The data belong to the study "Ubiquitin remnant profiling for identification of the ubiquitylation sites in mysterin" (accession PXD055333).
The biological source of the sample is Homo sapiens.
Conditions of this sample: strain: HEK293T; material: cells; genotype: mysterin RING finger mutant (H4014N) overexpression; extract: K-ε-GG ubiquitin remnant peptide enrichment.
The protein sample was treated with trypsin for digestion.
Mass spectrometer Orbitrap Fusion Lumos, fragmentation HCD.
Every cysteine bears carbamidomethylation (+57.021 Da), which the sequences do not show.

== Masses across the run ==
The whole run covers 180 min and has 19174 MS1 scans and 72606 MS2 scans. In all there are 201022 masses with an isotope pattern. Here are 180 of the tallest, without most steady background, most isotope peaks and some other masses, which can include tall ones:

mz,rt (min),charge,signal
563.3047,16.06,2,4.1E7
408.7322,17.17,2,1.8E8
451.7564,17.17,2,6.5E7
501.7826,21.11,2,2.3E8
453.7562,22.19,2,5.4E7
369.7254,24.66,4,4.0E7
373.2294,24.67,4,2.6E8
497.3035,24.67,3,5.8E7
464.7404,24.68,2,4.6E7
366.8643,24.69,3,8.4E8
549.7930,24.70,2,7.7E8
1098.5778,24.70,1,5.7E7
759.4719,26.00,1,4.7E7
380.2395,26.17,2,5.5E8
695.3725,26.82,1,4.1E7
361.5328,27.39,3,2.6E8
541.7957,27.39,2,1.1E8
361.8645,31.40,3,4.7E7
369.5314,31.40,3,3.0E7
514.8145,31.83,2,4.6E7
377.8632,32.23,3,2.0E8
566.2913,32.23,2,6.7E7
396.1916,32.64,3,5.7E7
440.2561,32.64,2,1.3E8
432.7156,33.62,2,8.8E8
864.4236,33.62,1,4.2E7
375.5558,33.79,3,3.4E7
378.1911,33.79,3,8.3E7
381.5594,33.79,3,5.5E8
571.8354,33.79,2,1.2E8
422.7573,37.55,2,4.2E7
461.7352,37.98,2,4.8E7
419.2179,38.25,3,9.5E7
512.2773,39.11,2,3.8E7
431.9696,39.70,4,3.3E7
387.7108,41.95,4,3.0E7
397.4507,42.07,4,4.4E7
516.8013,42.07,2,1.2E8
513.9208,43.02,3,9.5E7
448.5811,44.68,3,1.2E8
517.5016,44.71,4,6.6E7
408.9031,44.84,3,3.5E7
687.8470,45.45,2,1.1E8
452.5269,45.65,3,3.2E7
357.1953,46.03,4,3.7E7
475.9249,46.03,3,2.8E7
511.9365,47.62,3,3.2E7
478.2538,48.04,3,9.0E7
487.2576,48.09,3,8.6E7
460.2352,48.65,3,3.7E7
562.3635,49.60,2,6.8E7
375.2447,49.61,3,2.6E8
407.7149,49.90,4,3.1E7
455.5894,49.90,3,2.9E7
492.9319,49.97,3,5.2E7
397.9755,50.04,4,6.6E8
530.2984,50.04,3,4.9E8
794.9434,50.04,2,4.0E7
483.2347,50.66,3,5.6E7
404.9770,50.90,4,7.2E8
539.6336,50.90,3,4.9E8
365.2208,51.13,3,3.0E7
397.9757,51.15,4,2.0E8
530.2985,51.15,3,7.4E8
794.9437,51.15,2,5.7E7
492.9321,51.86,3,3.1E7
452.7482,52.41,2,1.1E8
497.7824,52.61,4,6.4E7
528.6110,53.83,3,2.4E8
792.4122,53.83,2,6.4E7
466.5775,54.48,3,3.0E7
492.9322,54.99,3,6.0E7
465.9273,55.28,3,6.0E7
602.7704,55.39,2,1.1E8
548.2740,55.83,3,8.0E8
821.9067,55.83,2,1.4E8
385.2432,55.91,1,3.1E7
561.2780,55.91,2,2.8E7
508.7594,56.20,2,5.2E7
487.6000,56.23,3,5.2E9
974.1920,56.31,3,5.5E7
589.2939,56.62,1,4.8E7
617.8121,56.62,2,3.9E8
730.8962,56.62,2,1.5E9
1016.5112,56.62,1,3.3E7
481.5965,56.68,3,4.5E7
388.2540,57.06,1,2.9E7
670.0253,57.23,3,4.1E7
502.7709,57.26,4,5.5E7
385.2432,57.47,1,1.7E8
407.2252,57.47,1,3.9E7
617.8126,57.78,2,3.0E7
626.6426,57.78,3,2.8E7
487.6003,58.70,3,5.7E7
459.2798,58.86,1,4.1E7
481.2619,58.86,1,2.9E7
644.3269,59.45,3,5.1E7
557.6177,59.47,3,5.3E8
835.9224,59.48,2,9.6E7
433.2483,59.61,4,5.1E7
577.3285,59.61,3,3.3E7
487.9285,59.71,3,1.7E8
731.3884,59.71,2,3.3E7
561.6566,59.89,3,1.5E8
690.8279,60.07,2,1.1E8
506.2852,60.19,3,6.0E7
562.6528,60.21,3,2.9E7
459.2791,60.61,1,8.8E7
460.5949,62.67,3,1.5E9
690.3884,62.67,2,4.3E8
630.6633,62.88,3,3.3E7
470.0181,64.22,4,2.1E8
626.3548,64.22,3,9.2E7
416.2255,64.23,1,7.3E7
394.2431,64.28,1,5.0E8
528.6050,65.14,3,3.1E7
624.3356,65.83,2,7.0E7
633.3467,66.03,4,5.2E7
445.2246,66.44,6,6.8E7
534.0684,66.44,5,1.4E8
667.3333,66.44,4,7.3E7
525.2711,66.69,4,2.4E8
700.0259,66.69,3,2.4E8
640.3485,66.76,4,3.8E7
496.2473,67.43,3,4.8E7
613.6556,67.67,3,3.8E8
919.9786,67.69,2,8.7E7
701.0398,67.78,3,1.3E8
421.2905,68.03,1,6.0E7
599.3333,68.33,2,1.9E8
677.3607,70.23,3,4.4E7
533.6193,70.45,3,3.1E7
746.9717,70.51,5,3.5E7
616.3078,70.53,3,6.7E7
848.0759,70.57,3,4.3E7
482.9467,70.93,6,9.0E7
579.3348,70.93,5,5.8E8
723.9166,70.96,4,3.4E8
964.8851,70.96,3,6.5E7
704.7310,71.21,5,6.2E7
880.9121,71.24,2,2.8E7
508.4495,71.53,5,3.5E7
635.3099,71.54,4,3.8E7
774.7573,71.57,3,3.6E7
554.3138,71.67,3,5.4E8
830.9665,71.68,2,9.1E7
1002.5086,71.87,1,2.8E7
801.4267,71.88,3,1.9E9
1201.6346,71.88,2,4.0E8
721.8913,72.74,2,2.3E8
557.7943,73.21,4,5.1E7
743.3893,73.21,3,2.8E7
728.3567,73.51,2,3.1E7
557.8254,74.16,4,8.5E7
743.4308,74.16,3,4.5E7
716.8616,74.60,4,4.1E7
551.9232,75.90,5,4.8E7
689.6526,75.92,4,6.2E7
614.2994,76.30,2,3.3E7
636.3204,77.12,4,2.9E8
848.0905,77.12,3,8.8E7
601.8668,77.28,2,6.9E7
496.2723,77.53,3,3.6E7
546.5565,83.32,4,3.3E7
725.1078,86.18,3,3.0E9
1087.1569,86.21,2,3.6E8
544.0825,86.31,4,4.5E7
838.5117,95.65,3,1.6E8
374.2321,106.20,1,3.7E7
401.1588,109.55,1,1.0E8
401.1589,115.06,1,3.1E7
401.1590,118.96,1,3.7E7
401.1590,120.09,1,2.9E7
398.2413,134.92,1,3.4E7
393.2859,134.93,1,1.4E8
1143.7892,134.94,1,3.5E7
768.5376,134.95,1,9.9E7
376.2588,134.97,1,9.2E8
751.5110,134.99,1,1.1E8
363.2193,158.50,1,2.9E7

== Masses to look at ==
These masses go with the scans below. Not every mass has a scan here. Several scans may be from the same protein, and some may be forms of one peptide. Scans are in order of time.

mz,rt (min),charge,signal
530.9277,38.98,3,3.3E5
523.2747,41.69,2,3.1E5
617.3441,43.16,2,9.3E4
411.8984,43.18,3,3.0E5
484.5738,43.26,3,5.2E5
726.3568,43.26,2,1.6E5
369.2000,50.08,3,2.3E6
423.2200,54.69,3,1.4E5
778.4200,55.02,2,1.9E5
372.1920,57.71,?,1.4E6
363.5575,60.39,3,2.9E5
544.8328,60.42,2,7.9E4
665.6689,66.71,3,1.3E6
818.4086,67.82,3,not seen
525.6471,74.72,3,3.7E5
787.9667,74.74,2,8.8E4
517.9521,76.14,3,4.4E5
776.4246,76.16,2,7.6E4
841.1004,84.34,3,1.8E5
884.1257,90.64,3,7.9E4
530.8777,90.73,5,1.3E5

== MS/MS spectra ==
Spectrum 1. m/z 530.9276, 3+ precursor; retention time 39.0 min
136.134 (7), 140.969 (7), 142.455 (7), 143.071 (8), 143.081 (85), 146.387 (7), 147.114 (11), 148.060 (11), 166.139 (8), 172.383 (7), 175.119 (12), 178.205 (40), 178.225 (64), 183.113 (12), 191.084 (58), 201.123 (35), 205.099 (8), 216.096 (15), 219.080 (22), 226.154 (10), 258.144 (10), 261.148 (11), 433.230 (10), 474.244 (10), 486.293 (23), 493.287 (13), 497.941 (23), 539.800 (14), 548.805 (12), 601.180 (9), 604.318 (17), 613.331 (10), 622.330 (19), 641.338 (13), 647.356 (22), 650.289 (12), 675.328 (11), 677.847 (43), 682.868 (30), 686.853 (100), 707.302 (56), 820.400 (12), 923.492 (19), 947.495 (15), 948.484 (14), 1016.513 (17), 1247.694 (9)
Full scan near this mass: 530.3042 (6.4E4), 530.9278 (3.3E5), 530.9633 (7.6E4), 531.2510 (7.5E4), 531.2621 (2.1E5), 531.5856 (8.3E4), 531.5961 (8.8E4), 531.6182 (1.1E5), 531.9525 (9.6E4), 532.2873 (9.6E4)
What each peak is: 148.060 -> y1, 191.084 -> a2, 219.080 -> b2, 261.148 -> y2, 486.293 -> y4, 493.287 -> y7++, 548.805 -> y8-H2O++, 622.330 -> y9++, 677.847 -> y10-H2O++, 686.853 -> y10++
Peptide: SMEEEKEK[GG]PKLE
Confidence: weak
Competing matches: SMEEEK[GG]EKPKLE, weak
Source protein: Androgen-induced gene 1 protein (AIG1, Q9NVV5)

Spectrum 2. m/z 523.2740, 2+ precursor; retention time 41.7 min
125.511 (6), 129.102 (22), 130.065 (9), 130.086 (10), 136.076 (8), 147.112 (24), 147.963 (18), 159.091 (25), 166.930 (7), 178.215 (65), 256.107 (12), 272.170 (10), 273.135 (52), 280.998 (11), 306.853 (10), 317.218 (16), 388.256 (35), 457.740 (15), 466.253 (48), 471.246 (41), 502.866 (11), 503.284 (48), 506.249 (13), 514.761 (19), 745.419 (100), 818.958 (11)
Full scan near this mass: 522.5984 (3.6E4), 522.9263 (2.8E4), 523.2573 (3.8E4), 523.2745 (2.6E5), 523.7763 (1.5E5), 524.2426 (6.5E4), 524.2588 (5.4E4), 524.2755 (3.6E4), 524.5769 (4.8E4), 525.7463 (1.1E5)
What each peak is: 129.102 -> y1-H2O, 130.086 -> y1-NH3, 147.112 -> y1, 159.091 -> W immonium, 273.135 -> a2, 317.218 -> y3, 388.256 -> y4, 457.740 -> y7-NH3++, 466.253 -> y7++, 503.284 -> y5, 514.761 -> prec-NH3++, 745.419 -> y6
Peptide: NWK[GG]DAGLK
Confidence: very strong
Competing matches: none
Source protein: Coatomer subunit alpha (COPA, P53621)

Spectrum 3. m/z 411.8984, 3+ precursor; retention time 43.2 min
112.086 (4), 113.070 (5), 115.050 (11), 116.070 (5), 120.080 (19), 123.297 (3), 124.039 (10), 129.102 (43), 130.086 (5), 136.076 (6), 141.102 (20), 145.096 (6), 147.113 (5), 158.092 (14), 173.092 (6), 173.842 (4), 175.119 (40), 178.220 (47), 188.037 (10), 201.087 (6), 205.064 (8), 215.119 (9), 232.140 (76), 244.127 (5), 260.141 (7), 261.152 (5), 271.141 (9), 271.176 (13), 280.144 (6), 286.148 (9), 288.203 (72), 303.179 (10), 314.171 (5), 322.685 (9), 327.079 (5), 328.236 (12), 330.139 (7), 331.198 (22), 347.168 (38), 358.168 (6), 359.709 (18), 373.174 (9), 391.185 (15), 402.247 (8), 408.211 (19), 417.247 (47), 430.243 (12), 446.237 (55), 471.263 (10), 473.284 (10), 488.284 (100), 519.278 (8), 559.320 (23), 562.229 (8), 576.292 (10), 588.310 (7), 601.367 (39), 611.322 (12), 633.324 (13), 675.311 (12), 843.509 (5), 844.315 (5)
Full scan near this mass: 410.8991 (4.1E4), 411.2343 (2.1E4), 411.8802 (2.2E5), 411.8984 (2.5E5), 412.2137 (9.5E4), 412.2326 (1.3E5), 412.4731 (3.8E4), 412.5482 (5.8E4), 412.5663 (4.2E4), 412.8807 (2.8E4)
What each peak is: 112.086 -> R-NH3 immonium, 158.092 -> y1-NH3, 175.119 -> y1, 260.141 -> b2, 271.176 -> y2-NH3, 288.203 -> y2, 314.171 -> IAE internal, 373.174 -> b3-H2O, 391.185 -> b3, 417.247 -> y3, 471.263 -> y4-NH3, 488.284 -> y4, 601.367 -> y5, 633.324 -> b4, 843.509 -> y6
Peptide: KMMK[GG]IAEIR
Confidence: very strong
Competing matches: none
Source protein: Coatomer subunit alpha (COPA, P53621)

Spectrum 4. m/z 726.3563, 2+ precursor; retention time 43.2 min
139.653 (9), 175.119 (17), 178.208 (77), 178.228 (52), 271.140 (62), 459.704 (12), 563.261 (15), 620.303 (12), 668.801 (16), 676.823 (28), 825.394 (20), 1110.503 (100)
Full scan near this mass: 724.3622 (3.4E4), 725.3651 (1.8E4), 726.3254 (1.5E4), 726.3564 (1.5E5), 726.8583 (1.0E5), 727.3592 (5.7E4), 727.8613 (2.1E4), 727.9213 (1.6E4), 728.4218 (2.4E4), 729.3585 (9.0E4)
What each peak is: 175.119 -> y1, 563.261 -> y4, 676.823 -> y10++, 825.394 -> y6, 1110.503 -> y9
Peptide: VK[GG]GNNVYCLDR
Confidence: very strong
Competing matches: none
Source protein: Coatomer subunit alpha (COPA, P53621)

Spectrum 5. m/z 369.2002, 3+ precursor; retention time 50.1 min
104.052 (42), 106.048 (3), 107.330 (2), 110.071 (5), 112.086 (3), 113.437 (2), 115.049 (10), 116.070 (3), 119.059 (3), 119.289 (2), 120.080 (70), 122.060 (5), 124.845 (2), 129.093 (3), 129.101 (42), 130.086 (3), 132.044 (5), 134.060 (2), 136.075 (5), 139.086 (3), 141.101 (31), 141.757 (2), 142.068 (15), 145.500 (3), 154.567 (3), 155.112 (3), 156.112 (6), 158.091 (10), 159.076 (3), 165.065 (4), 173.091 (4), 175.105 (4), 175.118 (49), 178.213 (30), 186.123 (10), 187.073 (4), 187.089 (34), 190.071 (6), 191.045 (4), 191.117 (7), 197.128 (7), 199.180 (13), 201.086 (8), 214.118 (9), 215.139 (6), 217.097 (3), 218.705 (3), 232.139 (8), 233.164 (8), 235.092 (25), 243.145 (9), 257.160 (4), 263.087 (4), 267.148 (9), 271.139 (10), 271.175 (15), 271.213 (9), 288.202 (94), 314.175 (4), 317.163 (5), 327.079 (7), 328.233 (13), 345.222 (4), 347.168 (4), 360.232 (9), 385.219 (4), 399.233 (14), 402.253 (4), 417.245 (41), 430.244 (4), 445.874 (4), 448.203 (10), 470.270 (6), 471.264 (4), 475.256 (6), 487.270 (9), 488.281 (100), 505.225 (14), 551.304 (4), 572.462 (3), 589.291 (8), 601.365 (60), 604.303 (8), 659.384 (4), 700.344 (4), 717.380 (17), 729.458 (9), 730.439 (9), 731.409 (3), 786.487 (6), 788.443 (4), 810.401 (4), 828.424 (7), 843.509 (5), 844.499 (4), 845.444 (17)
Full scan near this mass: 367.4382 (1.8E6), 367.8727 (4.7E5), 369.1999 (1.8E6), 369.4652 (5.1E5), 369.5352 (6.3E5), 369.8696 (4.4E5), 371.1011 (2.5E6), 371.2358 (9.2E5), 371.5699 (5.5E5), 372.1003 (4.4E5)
Against scan 3, the neutral mass is about 128.09 Da lighter. The peaks in common include scan 3's y1, y2, y3, y4, y5 and y6. Shifted by that mass: that scan's b3 to 263.087 (b2 here), b4 to 505.225 (b3 here).
What each peak is: 104.052 -> M immonium, 112.086 -> R-NH3 immonium, 158.091 -> y1-NH3, 173.091 -> AE-CO internal, 175.118 -> y1, 201.086 -> AE internal, 235.092 -> a2, 263.087 -> b2, 271.175 -> y2-NH3, 288.202 -> y2, 399.233 -> y3-H2O, 417.245 -> y3, 470.270 -> y4-H2O, 487.270 -> MK[GG]I internal, 488.281 -> y4, 505.225 -> b3, 601.365 -> y5, 843.509 -> y6
Peptide: MMK[GG]IAEIR
Confidence: very strong
Competing matches: none
Source protein: Coatomer subunit alpha (COPA, P53621)

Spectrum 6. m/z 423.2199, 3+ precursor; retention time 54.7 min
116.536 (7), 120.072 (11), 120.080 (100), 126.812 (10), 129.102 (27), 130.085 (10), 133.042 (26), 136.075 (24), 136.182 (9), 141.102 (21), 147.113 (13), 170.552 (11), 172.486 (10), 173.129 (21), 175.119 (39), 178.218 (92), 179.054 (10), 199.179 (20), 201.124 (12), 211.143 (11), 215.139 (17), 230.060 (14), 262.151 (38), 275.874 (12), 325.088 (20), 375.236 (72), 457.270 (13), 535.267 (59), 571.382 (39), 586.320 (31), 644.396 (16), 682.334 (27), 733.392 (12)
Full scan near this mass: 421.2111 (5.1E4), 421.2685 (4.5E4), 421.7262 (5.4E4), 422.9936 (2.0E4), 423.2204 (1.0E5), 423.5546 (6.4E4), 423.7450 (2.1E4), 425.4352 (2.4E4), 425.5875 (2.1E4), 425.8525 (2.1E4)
What each peak is: 120.080 -> F immonium, 133.042 -> C(cam) immonium, 173.129 -> LS-CO internal, 175.119 -> y1, 201.124 -> LS internal, 215.139 -> TL internal, 262.151 -> y2, 375.236 -> y3, 535.267 -> y4, 586.320 -> b4, 682.334 -> y5, 733.392 -> b5
Peptide: K[GG]TLEFCLSR
Confidence: very strong
Competing matches: none
Source protein: La-related protein 4B (LARP4B, Q92615)

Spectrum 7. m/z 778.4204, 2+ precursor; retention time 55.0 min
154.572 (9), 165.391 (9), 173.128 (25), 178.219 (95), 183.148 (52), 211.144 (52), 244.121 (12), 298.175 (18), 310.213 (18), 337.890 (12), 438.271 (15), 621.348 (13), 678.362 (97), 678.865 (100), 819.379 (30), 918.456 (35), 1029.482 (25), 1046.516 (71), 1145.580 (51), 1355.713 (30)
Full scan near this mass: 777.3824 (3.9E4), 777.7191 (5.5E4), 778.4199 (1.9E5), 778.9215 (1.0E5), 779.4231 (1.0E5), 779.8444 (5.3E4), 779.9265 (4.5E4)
What each peak is: 173.128 -> a2, 183.148 -> LP-CO internal, 211.144 -> LP internal, 298.175 -> b3, 310.213 -> PLV internal, 438.271 -> PLVQ internal, 678.362 -> y11++, 678.865 -> y11++ iso1, 819.379 -> y6, 918.456 -> y7, 1029.482 -> y8-NH3, 1046.516 -> y8, 1145.580 -> y9, 1355.713 -> y11
Peptide: SLPLVQVDEK[GG]GEK
Confidence: moderate
Competing matches: SLPLVQVDEKGEK[GG], very weak
Source protein: La-related protein 4B (LARP4B, Q92615)

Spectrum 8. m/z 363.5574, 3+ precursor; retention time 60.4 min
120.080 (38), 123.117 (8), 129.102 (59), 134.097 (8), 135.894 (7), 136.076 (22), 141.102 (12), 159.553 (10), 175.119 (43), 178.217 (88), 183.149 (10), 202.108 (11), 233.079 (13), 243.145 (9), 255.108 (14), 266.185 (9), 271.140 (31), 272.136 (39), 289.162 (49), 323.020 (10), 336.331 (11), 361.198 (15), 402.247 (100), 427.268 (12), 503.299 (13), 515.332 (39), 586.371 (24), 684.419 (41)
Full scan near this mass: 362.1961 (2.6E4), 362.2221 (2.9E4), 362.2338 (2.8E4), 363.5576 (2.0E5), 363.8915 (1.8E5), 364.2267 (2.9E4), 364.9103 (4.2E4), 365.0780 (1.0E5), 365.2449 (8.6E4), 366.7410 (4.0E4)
What each peak is: 120.080 -> F immonium, 175.119 -> y1, 243.145 -> b3-H2O++, 272.136 -> y2-NH3, 289.162 -> y2, 402.247 -> y3, 427.268 -> K[GG]LA internal, 503.299 -> b3, 515.332 -> y4, 586.371 -> y5
Peptide: FK[GG]LALINR
Confidence: very strong
Competing matches: none
Source protein: Coatomer subunit alpha (COPA, P53621)

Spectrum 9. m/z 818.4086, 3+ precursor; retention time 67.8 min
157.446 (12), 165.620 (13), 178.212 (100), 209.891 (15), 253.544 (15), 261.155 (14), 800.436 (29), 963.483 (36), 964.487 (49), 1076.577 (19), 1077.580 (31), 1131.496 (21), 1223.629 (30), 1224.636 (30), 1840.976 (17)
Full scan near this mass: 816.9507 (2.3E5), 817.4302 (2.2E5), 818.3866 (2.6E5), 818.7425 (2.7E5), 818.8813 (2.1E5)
What each peak is: 800.436 -> y7, 963.483 -> y8, 1076.577 -> y9, 1131.496 -> b10, 1223.629 -> y10, 1224.636 -> y10 iso1
Peptide: VK[GG]SGAWDESGVFIYTTSNHIK
Confidence: strong
Competing matches: none
Source protein: Coatomer subunit alpha (COPA, P53621)

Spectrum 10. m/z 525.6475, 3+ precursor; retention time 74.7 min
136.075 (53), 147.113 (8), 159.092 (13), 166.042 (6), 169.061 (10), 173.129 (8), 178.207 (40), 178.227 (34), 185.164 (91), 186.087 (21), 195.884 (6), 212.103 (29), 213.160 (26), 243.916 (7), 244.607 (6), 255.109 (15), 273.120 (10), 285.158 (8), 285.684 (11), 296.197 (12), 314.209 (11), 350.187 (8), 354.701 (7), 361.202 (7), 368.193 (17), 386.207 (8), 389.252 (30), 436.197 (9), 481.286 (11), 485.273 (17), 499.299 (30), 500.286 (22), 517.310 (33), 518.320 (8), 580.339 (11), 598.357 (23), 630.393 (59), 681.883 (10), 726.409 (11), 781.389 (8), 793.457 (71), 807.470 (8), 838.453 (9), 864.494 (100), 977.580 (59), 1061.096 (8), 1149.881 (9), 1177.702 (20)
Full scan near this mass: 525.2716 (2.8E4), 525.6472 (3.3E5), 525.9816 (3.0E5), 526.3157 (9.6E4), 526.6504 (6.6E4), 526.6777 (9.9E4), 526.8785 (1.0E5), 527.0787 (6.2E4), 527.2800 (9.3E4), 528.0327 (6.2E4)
What each peak is: 136.075 -> Y immonium, 147.113 -> y1, 185.164 -> a2, 186.087 -> GQ internal, 213.160 -> b2, 255.109 -> GQS-H2O internal, 273.120 -> GQS internal, 285.158 -> VGQ internal, 296.197 -> SII-H2O internal, 314.209 -> SII internal, 389.252 -> y2, 485.273 -> b5, 499.299 -> y3-H2O, 500.286 -> y3-NH3, 517.310 -> y3, 598.357 -> b6, 630.393 -> y4, 793.457 -> y5, 864.494 -> y6, 977.580 -> y7, 1177.702 -> y9
Peptide: LVGQSIIAYLQK[GG]K
Confidence: very strong
Competing matches: none
Source protein: Coatomer subunit alpha (COPA, P53621)

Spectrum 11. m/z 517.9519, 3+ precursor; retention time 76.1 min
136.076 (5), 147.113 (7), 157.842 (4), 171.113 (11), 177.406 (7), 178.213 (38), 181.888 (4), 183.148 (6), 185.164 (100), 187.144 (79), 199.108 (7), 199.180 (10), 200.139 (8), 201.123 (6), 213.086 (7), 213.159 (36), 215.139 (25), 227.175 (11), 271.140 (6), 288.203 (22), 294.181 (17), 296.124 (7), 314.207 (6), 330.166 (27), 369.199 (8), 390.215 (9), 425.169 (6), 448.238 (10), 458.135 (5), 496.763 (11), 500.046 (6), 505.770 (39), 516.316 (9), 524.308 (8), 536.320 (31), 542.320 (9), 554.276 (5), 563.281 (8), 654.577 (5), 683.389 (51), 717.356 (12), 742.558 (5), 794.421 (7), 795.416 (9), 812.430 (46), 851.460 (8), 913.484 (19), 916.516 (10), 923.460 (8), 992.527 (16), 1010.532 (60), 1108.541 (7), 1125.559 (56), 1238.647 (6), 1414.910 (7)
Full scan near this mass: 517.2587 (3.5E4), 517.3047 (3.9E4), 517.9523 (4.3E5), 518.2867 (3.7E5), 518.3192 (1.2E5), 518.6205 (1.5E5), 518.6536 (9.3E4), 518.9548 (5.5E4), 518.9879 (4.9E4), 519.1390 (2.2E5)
What each peak is: 147.113 -> y1, 171.113 -> PT-CO internal, 185.164 -> a2, 187.144 -> LT-CO internal, 199.108 -> PT internal, 213.086 -> DP internal, 213.159 -> b2, 215.139 -> LT internal, 294.181 -> y2, 314.207 -> b3, 330.166 -> TID internal, 390.215 -> FK[GG] internal, 448.238 -> y6-H2O++, 496.763 -> y7-H2O++, 505.770 -> y7++, 524.308 -> b5-H2O, 536.320 -> y3, 542.320 -> b5, 554.276 -> y8-H2O++, 563.281 -> y8++, 683.389 -> y4, 717.356 -> PTEFK[GG] internal, 794.421 -> y5-H2O, 812.430 -> y5, 851.460 -> b8-H2O, 913.484 -> y6, 992.527 -> y7-H2O, 1010.532 -> y7, 1108.541 -> y8-NH3, 1125.559 -> y8, 1238.647 -> y9
Peptide: VLTIDPTEFK[GG]FK
Confidence: very strong
Competing matches: none
Source protein: Coatomer subunit alpha (COPA, P53621)

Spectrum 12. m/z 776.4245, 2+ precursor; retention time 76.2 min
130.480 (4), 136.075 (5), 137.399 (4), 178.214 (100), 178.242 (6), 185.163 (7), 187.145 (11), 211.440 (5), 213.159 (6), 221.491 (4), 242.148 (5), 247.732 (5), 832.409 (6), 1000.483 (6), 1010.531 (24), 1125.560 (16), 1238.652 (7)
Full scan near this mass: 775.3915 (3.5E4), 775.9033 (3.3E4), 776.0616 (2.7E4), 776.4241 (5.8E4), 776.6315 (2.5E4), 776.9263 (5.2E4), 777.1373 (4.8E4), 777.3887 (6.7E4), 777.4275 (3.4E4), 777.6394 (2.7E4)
The same neutral mass as scan 11, at another charge and at about the same time. Recurring here: that scan's b2, y7, y8 and y9.
What each peak is: 185.163 -> a2, 213.159 -> b2, 1010.531 -> y7, 1125.560 -> y8, 1238.652 -> y9
Peptide: VLTIDPTEFK[GG]FK
Confidence: moderate
Competing matches: VLTIDPTEFKFK[GG], very weak
Source protein: Coatomer subunit alpha (COPA, P53621)

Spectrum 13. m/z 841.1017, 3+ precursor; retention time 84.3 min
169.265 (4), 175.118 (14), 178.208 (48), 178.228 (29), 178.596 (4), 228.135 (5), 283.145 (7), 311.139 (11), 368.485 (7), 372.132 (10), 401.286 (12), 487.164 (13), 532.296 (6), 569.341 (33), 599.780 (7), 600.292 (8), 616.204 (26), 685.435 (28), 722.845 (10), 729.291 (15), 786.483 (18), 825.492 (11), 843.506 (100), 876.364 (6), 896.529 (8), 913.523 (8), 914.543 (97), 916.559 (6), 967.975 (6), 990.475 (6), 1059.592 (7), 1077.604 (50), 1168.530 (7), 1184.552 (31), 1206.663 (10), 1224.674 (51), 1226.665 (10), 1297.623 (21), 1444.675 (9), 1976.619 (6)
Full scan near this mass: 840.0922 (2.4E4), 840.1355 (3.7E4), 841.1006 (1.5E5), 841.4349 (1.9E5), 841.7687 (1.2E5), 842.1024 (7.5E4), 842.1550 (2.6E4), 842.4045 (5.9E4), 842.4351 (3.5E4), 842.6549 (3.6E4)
What each peak is: 175.118 -> y1, 228.135 -> VQ internal, 283.145 -> FY-CO internal, 311.139 -> FY internal, 372.132 -> PNC internal, 401.286 -> y3, 487.164 -> PNCD internal, 569.341 -> b4, 616.204 -> PNCDE internal, 685.435 -> y6, 722.845 -> b11++, 729.291 -> PNCDEI internal, 786.483 -> y7, 825.492 -> y8-H2O, 843.506 -> y8, 896.529 -> y9-H2O, 914.543 -> y9, 967.975 -> y17-H2O++, 1059.592 -> y10-H2O, 1077.604 -> y10, 1184.552 -> b9, 1206.663 -> y11-H2O, 1224.674 -> y11, 1297.623 -> b10, 1444.675 -> b11
Peptide: K[GG]VQVPNCDEIFYAGTGNLLLR
Confidence: very strong
Competing matches: none
Source protein: Coatomer subunit alpha (COPA, P53621)

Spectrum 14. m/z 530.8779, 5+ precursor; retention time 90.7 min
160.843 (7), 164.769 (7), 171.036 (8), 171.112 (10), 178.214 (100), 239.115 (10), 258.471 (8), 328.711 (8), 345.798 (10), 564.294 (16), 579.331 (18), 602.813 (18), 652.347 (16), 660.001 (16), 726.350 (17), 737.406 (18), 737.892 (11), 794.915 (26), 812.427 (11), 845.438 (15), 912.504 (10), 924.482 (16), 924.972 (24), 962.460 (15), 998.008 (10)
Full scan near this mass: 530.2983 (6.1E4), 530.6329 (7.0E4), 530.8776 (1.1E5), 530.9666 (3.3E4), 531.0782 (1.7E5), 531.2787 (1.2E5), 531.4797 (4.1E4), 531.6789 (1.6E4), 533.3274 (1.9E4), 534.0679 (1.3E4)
What each peak is: 171.112 -> b2, 602.813 -> y9++, 652.347 -> y10++, 726.350 -> y6, 737.406 -> y12++, 794.915 -> y13++, 845.438 -> y14++, 924.482 -> y16++, 998.008 -> y17++
Peptide: GITGVDLFGTTDAVVK[GG]HVLEGHDR
Confidence: strong
Competing matches: none
Source protein: Coatomer subunit alpha (COPA, P53621)

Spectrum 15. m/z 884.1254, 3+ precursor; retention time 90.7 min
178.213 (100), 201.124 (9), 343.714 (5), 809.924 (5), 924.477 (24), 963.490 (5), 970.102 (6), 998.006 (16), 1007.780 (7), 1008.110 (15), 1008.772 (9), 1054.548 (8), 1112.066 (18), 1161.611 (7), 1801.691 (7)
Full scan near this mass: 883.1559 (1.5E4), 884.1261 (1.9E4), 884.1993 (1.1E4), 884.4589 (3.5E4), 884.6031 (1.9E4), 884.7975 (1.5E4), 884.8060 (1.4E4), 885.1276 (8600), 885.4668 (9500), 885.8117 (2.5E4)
What each peak is: 924.477 -> y16++, 998.006 -> y17++, 1054.548 -> y18++, 1112.066 -> y19++, 1161.611 -> y20++
Peptide: GITGVDLFGTTDAVVK[GG]HVLEGHDR
Confidence: weak
Competing matches: none
Source protein: Coatomer subunit alpha (COPA, P53621), if the peptide is right

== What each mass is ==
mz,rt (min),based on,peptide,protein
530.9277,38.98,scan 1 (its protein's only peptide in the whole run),SMEEEKEK[GG]PKLE (site uncertain),AIG1 (rests on one peptide)
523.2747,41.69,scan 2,NWK[GG]DAGLK,COPA
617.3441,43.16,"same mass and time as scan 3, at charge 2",KMMK[GG]IAEIR,COPA
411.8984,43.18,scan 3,KMMK[GG]IAEIR,COPA
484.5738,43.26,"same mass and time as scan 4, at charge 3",VK[GG]GNNVYCLDR,COPA
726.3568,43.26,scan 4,VK[GG]GNNVYCLDR,COPA
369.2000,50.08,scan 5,MMK[GG]IAEIR,COPA
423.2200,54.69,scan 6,K[GG]TLEFCLSR,LARP4B
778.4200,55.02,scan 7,SLPLVQVDEK[GG]GEK (site uncertain),LARP4B
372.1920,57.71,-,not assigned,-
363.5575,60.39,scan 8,FK[GG]LALINR,COPA
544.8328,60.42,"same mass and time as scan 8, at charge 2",FK[GG]LALINR,COPA
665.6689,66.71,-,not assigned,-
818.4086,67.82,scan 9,VK[GG]SGAWDESGVFIYTTSNHIK,COPA
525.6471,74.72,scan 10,LVGQSIIAYLQK[GG]K,COPA
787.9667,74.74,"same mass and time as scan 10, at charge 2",LVGQSIIAYLQK[GG]K,COPA
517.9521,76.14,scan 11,VLTIDPTEFK[GG]FK,COPA
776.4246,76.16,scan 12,VLTIDPTEFK[GG]FK (site uncertain),COPA
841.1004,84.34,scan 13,K[GG]VQVPNCDEIFYAGTGNLLLR,COPA
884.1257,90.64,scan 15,GITGVDLFGTTDAVVK[GG]HVLEGHDR (uncertain),"COPA, if the peptide is right"
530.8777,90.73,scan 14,GITGVDLFGTTDAVVK[GG]HVLEGHDR,COPA

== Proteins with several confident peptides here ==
- Scans 2, 3, 4, 5, 8, 9, 10, 11, 12, 13 and 14: 10 peptides of Coatomer subunit alpha (COPA, P53621). These scans cover residues 183-206, 447-467, 530-550, 573-583, 589-606, 620-632, 718-726 and 986-993 of its 1224 residues. Scan 15 may belong here too.
- Scans 6 and 7: 2 peptides of La-related protein 4B (LARP4B, Q92615). These scans cover residues 162-170 and 216-228 of its 738 residues.